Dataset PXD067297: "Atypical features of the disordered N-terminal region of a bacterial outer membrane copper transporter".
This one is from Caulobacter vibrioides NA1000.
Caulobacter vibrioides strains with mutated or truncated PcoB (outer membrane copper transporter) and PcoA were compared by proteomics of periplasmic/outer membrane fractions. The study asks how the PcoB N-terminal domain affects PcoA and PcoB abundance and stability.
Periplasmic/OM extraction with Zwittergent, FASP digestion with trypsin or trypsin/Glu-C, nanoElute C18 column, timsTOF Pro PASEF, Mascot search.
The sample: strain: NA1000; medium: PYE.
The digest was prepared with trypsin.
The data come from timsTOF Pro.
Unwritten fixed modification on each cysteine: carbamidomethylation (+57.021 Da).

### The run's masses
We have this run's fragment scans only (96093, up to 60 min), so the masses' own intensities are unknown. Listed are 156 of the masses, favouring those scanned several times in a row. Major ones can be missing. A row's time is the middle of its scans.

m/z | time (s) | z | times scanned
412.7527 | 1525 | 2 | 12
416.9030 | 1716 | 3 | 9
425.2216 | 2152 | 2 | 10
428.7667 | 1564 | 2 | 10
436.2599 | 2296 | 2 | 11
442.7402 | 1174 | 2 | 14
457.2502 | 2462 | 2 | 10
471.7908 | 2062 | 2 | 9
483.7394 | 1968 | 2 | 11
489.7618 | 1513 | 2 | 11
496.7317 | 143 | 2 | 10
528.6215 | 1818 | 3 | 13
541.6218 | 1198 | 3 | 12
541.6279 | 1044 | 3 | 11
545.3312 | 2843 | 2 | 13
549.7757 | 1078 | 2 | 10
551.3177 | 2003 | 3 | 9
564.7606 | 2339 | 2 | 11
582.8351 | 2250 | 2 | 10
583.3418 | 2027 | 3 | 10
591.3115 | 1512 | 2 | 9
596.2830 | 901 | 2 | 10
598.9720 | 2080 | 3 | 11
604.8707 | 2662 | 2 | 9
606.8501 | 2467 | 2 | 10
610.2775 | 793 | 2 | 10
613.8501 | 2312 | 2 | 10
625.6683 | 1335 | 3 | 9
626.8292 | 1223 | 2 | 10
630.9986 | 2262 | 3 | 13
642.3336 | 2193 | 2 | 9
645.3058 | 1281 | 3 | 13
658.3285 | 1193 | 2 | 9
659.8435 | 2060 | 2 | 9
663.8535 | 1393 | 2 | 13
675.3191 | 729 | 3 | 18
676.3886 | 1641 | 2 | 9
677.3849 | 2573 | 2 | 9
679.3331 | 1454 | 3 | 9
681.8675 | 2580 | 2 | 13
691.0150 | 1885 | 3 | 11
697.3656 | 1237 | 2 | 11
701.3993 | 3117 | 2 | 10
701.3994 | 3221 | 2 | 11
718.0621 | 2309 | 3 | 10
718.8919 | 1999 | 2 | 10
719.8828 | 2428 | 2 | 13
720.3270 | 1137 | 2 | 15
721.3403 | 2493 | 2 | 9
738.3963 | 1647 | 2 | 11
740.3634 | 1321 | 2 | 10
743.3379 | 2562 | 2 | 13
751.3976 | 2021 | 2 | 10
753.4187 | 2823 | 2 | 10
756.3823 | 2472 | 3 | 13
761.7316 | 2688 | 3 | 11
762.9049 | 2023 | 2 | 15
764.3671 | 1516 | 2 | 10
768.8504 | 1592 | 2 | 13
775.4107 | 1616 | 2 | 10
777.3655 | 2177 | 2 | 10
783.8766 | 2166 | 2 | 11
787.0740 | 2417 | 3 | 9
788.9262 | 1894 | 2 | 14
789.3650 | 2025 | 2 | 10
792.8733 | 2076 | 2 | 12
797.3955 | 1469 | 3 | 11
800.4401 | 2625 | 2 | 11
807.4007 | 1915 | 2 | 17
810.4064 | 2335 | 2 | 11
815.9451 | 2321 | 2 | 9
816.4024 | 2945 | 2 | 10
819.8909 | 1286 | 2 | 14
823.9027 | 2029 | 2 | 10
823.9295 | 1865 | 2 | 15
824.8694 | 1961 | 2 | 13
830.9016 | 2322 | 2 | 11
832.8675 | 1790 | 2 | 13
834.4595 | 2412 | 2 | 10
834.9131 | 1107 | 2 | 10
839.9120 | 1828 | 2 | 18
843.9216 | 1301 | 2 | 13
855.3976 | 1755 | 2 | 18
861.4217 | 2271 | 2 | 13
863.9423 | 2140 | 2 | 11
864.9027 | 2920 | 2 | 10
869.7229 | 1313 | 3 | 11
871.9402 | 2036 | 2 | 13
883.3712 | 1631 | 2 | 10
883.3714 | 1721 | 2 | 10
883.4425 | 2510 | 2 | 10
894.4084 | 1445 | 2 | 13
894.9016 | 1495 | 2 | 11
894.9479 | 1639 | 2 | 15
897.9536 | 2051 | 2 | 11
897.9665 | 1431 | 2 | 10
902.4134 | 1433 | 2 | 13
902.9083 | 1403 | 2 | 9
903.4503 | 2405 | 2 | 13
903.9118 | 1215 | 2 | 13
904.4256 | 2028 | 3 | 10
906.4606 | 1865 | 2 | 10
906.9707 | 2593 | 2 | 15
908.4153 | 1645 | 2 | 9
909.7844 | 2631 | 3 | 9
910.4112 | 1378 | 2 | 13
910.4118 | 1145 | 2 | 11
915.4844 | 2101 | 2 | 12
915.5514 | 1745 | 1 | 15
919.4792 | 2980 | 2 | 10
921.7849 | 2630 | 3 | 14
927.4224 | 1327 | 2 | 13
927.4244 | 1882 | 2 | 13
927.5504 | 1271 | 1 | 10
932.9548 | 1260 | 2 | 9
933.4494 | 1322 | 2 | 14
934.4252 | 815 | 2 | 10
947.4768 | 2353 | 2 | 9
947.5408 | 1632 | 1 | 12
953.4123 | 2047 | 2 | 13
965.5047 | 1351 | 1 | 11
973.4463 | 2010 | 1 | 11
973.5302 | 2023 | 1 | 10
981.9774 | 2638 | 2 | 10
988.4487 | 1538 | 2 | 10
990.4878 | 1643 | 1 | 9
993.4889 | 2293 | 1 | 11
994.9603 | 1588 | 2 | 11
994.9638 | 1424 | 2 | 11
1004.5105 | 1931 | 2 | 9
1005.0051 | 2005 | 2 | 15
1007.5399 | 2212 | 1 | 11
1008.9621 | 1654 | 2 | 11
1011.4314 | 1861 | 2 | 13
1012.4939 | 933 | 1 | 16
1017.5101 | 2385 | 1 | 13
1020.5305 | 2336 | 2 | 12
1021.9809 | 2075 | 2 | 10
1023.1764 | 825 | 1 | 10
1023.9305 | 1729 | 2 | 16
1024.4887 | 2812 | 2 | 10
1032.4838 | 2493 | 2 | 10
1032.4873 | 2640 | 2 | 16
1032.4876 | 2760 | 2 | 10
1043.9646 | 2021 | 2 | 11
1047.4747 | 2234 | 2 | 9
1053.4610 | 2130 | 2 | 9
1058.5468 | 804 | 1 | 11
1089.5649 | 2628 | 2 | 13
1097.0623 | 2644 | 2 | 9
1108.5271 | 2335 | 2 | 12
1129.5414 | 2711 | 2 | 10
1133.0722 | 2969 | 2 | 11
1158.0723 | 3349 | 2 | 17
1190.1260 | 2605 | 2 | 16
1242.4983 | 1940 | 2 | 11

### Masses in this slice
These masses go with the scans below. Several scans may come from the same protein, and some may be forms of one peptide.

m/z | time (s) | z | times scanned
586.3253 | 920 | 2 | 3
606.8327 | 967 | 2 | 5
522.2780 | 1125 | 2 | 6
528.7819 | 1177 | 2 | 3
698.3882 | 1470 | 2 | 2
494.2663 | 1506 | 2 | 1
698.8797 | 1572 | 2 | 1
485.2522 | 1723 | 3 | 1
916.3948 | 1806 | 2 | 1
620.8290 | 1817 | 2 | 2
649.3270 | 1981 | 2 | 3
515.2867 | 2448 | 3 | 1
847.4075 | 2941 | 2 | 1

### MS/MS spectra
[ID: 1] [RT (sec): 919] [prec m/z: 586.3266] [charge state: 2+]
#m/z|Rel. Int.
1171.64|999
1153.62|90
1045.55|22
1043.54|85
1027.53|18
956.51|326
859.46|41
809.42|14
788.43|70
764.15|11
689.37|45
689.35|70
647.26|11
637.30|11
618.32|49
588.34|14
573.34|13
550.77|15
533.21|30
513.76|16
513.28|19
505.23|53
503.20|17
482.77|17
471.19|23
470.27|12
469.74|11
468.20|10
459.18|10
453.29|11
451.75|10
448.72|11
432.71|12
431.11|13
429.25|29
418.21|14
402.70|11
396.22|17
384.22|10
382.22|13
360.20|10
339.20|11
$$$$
Best candidate: KSPAVALSGGER
Estimated probability: 0.99
Protein: Lipopolysaccharide export system ATP-binding protein LptB (CCNA_03714, A0A0H3CCX7)
Ions assigned: 339.20 is int PAVA, 384.22 is b4, 418.21 is y4, 505.23 is y5, 513.28 is y11-H2O++, 513.76 is y11-NH3++, 618.32 is y6, 689.35 is y7, 788.43 is y8, 859.46 is y9, 956.51 is y10, 1043.54 is y11, 1171.64 is p

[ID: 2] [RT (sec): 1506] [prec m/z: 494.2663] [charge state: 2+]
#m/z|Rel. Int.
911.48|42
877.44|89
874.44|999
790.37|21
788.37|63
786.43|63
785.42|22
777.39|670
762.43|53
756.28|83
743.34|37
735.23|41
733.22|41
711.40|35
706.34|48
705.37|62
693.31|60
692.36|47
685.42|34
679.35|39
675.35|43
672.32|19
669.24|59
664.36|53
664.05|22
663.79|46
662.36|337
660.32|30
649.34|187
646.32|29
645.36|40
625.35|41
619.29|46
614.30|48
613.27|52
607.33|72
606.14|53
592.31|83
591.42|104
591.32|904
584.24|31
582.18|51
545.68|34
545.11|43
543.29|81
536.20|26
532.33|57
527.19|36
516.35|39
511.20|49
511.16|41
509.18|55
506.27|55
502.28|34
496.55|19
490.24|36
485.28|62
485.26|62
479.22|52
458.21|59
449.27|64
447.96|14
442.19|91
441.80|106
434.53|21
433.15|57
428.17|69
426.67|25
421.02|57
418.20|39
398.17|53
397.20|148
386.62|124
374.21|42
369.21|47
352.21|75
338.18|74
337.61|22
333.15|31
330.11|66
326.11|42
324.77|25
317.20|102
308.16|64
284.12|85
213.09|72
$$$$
Best candidate: LPDAPGVYR
Estimated probability: 0.99
Protein: UvrABC system protein C (uvrC, Q9A4F3)
Ions assigned: 213.09 is int PD, 308.16 is b3-H2O, 338.18 is y2, 369.21 is a4, 397.20 is b4, 485.26 is p-H2O++, 591.32 is y5, 662.36 is y6, 777.39 is y7, 874.44 is y8

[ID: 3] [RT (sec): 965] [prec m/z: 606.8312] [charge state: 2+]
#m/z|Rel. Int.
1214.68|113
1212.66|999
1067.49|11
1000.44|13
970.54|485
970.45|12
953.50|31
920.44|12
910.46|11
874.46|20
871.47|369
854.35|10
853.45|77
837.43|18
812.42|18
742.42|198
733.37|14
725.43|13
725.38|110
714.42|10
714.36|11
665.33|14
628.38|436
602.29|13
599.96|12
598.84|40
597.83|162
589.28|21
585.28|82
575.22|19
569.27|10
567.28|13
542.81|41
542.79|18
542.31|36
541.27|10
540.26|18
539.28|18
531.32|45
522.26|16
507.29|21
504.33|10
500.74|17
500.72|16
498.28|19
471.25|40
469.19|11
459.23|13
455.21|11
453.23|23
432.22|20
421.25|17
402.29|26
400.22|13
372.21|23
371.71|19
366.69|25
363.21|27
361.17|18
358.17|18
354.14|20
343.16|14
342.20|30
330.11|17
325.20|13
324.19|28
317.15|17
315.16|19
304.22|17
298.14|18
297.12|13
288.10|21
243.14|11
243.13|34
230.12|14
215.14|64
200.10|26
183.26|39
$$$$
Best candidate: EIVENPEVKR
Estimated probability: 0.99
Protein: Lipopolysaccharide export system ATP-binding protein LptB (CCNA_03714, A0A0H3CCX7)
Ions assigned: 215.14 is a2, 243.13 is b2, 324.19 is b3-H2O, 342.20 is b3, 343.16 is int VEN, 363.21 is y6-NH3++, 371.71 is y6++, 402.29 is y3, 453.23 is b4-H2O, 471.25 is b4, 531.32 is y4, 542.31 is y9++, 567.28 is b5-H2O, 585.28 is b5, 597.83 is p-H2O++, 628.38 is y5, 742.42 is y6, 853.45 is y7-H2O, 871.47 is y7, 910.46 is b8, 953.50 is y8-NH3, 970.54 is y8, 1212.66 is p

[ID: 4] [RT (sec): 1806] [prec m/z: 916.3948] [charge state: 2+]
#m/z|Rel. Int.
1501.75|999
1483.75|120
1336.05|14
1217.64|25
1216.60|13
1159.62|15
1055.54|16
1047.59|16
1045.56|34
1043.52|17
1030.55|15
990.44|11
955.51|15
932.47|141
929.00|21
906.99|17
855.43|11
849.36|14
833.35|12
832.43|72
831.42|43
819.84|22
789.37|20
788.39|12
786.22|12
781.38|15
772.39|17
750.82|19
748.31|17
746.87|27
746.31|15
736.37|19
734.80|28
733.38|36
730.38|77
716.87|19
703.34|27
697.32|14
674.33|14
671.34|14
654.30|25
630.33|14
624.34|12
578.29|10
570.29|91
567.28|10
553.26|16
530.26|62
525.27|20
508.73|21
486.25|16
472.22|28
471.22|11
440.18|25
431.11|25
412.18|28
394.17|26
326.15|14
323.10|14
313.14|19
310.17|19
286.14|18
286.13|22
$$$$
Best candidate: HFWQQDDPQSSWDR
Estimated probability: 0.35
Protein: Apolipoprotein A-I (APOA1, P15497, Bos taurus), a common contaminant, if the peptide is right
Ions assigned: 471.22 is b3, 990.44 is y8

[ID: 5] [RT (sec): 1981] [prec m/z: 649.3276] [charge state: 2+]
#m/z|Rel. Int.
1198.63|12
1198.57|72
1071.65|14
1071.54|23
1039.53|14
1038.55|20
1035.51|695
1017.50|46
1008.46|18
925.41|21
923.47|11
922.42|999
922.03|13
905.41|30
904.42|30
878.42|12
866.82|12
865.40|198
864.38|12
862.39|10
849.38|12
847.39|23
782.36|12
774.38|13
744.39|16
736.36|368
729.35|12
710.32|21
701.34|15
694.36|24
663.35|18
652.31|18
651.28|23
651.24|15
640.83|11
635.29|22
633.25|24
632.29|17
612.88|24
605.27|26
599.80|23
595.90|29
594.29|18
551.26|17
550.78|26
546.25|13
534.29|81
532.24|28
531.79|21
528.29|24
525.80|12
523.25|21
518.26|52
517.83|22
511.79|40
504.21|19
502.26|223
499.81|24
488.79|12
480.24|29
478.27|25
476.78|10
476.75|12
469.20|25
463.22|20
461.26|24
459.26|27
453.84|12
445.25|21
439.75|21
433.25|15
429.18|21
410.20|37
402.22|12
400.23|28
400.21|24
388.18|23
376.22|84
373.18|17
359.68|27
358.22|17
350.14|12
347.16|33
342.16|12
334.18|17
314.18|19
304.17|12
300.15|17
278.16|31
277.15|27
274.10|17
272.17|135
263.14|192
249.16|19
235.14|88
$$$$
Best candidate: VYLGESFTEPR
Estimated probability: 0.99
Protein: Lipopolysaccharide export system ATP-binding protein LptB (CCNA_03714, A0A0H3CCX7)
Ions assigned: 235.14 is a2, 249.16 is int YL-CO, 263.14 is b2, 272.17 is y2, 274.10 is int GES, 277.15 is int YL, 334.18 is int YLG, 358.22 is b3-H2O, 359.68 is y6-H2O++, 376.22 is b3, 433.25 is b4, 463.22 is int YLGE, 502.26 is y4, 518.26 is y9++, 599.80 is y10++, 632.29 is y5-NH3, 736.36 is y6, 847.39 is y7-H2O, 865.40 is y7, 904.42 is y8-H2O, 905.41 is y8-NH3, 922.42 is y8, 1008.46 is b9-H2O, 1017.50 is y9-H2O, 1035.51 is y9, 1198.57 is y10

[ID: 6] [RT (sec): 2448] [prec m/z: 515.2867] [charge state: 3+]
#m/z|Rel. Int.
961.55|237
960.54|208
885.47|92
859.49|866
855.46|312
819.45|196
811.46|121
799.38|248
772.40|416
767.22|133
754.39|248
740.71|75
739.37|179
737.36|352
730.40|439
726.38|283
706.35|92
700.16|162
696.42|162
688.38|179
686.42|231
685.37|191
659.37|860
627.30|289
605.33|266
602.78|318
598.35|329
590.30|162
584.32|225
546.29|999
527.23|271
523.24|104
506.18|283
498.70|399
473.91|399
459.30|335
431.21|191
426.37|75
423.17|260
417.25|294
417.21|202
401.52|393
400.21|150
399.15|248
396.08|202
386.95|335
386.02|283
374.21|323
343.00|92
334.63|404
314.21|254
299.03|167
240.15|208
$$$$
Best candidate: AREQVTSILEELR
Estimated probability: 0.99
Protein: Lipopolysaccharide export system ATP-binding protein LptB (CCNA_03714, A0A0H3CCX7)
Ions assigned: 314.21 is int SIL, 400.21 is y3-NH3, 417.25 is y3, 546.29 is y4, 584.32 is b5, 659.37 is y5, 685.37 is b6, 754.39 is b7-H2O, 772.40 is b7, 859.49 is y7, 885.47 is b8, 960.54 is y8, 961.55 is y8 isotope

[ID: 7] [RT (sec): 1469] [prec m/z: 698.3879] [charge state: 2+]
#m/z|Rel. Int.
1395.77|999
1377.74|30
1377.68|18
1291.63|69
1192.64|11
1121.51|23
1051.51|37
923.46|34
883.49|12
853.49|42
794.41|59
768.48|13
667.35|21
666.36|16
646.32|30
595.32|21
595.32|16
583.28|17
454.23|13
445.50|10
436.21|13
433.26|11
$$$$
Best candidate: RGEVAGLLGPNGAGK
Estimated probability: 0.60
Protein: Lipopolysaccharide export system ATP-binding protein LptB (CCNA_03714, A0A0H3CCX7), if the peptide is right
Ions assigned: 583.28 is y7-NH3, 666.36 is b7-NH3, 853.49 is b9, 883.49 is y10, 1192.64 is b13, 1395.77 is p

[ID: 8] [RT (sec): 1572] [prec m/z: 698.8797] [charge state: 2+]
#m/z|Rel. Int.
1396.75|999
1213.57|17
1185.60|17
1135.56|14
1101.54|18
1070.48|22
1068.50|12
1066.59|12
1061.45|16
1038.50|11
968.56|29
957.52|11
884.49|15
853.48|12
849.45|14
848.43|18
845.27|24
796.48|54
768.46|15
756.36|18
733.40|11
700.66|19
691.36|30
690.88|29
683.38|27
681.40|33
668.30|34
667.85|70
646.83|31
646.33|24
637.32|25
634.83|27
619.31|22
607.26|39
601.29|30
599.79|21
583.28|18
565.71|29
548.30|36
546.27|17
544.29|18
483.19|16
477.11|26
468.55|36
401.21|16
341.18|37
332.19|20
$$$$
Best candidate: no peptide assigned

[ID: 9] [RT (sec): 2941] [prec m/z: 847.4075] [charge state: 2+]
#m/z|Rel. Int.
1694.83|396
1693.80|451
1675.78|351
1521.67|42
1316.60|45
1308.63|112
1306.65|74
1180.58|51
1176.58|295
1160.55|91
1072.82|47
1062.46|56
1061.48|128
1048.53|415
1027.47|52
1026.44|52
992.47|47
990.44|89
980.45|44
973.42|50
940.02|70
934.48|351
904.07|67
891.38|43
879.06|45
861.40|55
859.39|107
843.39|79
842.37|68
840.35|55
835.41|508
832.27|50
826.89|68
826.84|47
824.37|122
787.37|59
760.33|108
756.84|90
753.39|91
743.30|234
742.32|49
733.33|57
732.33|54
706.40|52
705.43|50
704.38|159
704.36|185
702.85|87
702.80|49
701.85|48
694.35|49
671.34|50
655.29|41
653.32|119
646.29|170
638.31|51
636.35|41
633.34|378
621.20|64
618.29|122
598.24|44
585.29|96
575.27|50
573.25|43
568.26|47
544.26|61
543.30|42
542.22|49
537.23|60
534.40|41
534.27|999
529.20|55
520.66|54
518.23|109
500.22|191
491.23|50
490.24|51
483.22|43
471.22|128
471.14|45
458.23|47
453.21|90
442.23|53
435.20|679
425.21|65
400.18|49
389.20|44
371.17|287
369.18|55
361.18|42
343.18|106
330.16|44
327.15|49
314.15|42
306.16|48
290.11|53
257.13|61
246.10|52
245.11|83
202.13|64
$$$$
Best candidate: GMTVEQNVMAVVEMR
Estimated probability: 0.99
Protein: Lipopolysaccharide export system ATP-binding protein LptB (CCNA_03714, A0A0H3CCX7)
Ions assigned: 290.11 is b3, 306.16 is y2, 371.17 is b4-H2O, 435.20 is y3, 490.24 is a5, 500.22 is b5-H2O, 518.23 is b5, 534.27 is y4, 618.29 is a6, 633.34 is y5, 646.29 is b6, 653.32 is y11++, 694.35 is y12-NH3++, 702.85 is y12++, 704.38 is y6, 732.33 is a7, 742.32 is b7-H2O, 743.30 is b7-NH3, 753.39 is y13++, 760.33 is b7, 835.41 is y7, 842.37 is b8-NH3, 859.39 is b8, 934.48 is y8, 973.42 is b9-NH3, 990.44 is b9, 1048.53 is y9, 1061.48 is b10, 1160.55 is b11, 1176.58 is y10

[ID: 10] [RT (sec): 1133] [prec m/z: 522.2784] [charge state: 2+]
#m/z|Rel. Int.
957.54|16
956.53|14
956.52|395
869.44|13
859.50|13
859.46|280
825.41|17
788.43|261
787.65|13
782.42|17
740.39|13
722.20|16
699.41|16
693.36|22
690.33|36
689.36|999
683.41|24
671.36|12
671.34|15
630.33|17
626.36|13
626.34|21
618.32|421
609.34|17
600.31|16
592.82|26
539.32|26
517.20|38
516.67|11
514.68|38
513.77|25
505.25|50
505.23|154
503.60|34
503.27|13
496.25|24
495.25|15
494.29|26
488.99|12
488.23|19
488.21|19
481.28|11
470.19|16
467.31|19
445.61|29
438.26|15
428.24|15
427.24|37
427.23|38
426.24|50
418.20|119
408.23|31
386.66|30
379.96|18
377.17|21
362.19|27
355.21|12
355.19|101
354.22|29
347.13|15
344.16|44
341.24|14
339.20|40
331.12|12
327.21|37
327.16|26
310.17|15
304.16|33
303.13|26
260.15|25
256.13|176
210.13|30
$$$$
Relative to scan 1, the neutral mass is about 128.10 Da lighter. Recurring here: scan 1's y4, y5, y6, y7, y8, y9 and y10. Moved by the same mass: that scan's b4 to 256.13 (b3 here).
Best candidate: SPAVALSGGER
Estimated probability: 0.99
Protein: Lipopolysaccharide export system ATP-binding protein LptB (CCNA_03714, A0A0H3CCX7)
Ions assigned: 256.13 is b3, 304.16 is y2, 327.21 is a4, 339.20 is int PAVA, 344.16 is y3-NH3, 355.19 is b4, 408.23 is b5-H2O, 418.20 is y4, 426.24 is b5, 488.21 is y5-NH3, 505.23 is y5, 513.77 is p-NH3++, 539.32 is b6, 600.31 is y6-H2O, 618.32 is y6, 626.34 is b7, 671.34 is y7-H2O, 689.36 is y7, 740.39 is b9, 788.43 is y8, 859.46 is y9, 869.44 is b10, 956.52 is y10

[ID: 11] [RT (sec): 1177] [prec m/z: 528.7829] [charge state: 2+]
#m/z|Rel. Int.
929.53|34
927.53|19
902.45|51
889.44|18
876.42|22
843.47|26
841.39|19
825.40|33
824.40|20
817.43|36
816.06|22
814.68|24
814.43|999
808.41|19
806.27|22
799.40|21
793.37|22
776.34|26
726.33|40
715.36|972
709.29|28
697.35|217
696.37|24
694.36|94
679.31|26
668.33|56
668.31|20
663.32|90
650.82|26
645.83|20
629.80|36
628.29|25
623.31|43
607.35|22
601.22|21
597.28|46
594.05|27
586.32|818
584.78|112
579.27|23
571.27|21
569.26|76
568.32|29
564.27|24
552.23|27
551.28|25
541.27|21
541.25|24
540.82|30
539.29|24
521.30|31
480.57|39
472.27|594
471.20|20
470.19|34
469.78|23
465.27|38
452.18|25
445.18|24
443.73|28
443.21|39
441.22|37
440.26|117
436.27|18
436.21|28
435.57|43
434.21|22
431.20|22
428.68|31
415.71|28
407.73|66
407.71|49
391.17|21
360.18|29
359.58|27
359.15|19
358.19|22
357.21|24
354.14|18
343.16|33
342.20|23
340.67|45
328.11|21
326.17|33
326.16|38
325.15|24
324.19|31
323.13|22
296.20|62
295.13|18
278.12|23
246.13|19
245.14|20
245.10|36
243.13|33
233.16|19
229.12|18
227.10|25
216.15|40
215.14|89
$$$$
Relative to scan 3, this peptide measures about 156.10 Da lighter. Shared peaks include scan 3's b2 and b3. Moved by the same mass: that scan's y5 to 472.27 (y4 here), y6 to 586.32 (y5 here), y7 to 715.36 (y6 here), y8 to 814.43 (y7 here).
Best candidate: EIVENPEVK
Estimated probability: 0.99
Protein: Lipopolysaccharide export system ATP-binding protein LptB (CCNA_03714, A0A0H3CCX7)
Ions assigned: 215.14 is a2, 227.10 is int PE, 229.12 is int VE, 243.13 is b2, 324.19 is b3-H2O, 325.15 is int VEN-H2O, 326.17 is int PEV, 342.20 is b3, 343.16 is int VEN, 357.21 is y3-H2O, 358.19 is y6++, 407.71 is y7++, 470.19 is int ENPE, 472.27 is y4, 568.32 is y5-H2O, 586.32 is y5, 697.35 is y6-H2O, 715.36 is y6, 793.37 is b7-H2O, 814.43 is y7, 927.53 is y8

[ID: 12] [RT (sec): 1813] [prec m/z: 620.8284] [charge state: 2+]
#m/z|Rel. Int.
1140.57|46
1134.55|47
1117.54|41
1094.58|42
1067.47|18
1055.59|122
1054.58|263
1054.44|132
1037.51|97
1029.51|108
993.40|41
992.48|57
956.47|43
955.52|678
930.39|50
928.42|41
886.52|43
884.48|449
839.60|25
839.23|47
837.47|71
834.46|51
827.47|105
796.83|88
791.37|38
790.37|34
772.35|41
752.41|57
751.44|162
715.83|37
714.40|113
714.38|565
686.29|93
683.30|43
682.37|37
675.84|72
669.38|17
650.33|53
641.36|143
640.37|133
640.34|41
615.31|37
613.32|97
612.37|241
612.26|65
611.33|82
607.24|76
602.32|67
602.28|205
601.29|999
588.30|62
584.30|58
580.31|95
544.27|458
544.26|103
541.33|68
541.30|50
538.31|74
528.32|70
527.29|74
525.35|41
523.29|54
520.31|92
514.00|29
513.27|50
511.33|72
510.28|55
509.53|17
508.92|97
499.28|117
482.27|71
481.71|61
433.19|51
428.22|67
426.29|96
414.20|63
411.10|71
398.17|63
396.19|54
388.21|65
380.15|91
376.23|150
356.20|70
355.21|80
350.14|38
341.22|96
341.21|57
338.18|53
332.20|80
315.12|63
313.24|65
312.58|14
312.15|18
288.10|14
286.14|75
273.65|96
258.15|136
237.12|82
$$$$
Best candidate: GEVAGLLGPN[Deamidated]GAGK
Estimated probability: 0.90
Protein: Lipopolysaccharide export system ATP-binding protein LptB (CCNA_03714, A0A0H3CCX7)
Ions assigned: 258.15 is a3, 286.14 is b3, 341.22 is int VAGL, 396.19 is b5-H2O, 414.20 is b5, 499.28 is a6, 527.29 is b6, 544.27 is y6, 601.29 is y7, 612.37 is a7, 640.37 is b7, 714.38 is y8, 827.47 is y9, 884.48 is y10, 955.52 is y11, 1054.58 is y12

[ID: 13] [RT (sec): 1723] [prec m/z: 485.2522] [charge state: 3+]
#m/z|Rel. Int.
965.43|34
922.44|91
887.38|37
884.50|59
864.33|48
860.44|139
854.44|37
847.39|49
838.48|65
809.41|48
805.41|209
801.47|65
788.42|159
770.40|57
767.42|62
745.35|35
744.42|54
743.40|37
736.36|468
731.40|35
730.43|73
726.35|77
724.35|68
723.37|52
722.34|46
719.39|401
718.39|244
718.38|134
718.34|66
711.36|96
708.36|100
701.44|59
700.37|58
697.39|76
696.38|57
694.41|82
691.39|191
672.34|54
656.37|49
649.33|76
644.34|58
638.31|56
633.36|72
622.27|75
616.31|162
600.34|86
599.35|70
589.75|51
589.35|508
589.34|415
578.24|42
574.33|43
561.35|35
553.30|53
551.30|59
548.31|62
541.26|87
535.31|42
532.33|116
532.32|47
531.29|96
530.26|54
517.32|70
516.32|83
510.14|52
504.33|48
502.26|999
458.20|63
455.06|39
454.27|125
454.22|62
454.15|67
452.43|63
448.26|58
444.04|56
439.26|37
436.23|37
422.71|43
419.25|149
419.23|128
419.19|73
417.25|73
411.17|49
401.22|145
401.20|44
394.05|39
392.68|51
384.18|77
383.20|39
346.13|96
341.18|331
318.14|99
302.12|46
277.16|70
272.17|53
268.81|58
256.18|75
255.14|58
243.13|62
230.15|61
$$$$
Relative to scan 5, the neutral mass is about 156.09 Da heavier. Recurring here: that scan's y2, y4, y6 and y8. Shifted by that mass: scan 5's b2 to 419.23 (b3 here), b4 to 589.35 (b5 here).
Best candidate: RVYLGESFTEPR
Estimated probability: 0.99
Protein: Lipopolysaccharide export system ATP-binding protein LptB (CCNA_03714, A0A0H3CCX7)
Ions assigned: 255.14 is y2-NH3, 256.18 is b2, 272.17 is y2, 383.20 is y3-H2O, 401.22 is y3, 419.23 is b3, 502.26 is y4, 504.33 is a4, 532.33 is b4, 561.35 is a5, 589.35 is b5, 649.33 is y5, 700.37 is b6-H2O, 718.34 is y6-H2O, 718.39 is b6, 736.36 is y6, 805.41 is b7, 847.39 is y7-H2O, 922.44 is y8

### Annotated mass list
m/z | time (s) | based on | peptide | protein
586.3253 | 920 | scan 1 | KSPAVALSGGER | Lipopolysaccharide export system ATP-binding protein LptB (A0A0H3CCX7)
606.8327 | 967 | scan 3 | EIVENPEVKR | Lipopolysaccharide export system ATP-binding protein LptB (A0A0H3CCX7)
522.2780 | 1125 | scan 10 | SPAVALSGGER | Lipopolysaccharide export system ATP-binding protein LptB (A0A0H3CCX7)
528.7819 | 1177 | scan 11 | EIVENPEVK | Lipopolysaccharide export system ATP-binding protein LptB (A0A0H3CCX7)
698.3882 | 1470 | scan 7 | RGEVAGLLGPNGAGK (uncertain) | Lipopolysaccharide export system ATP-binding protein LptB (A0A0H3CCX7), if the peptide is right
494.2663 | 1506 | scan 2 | LPDAPGVYR | uvrC
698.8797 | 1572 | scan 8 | not assigned | -
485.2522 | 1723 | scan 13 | RVYLGESFTEPR | Lipopolysaccharide export system ATP-binding protein LptB (A0A0H3CCX7)
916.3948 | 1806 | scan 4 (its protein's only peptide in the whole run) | HFWQQDDPQSSWDR (only a guess) | APOA1 of Bos taurus, a contaminant, if the peptide is right (rests on one peptide)
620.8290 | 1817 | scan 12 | GEVAGLLGPN[Deamidated]GAGK | Lipopolysaccharide export system ATP-binding protein LptB (A0A0H3CCX7)
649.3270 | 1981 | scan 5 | VYLGESFTEPR | Lipopolysaccharide export system ATP-binding protein LptB (A0A0H3CCX7)
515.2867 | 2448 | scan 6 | AREQVTSILEELR | Lipopolysaccharide export system ATP-binding protein LptB (A0A0H3CCX7)
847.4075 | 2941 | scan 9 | GMTVEQNVMAVVEMR | Lipopolysaccharide export system ATP-binding protein LptB (A0A0H3CCX7)

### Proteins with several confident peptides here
- Scans 1, 3, 5, 6, 9, 10, 11, 12 and 13: 9 peptides of Lipopolysaccharide export system ATP-binding protein LptB (CCNA_03714, A0A0H3CCX7). These scans cover residues 36-49, 99-113, 120-132, 138-149 and 229-249 of its 252 residues. Scan 7 may belong here too.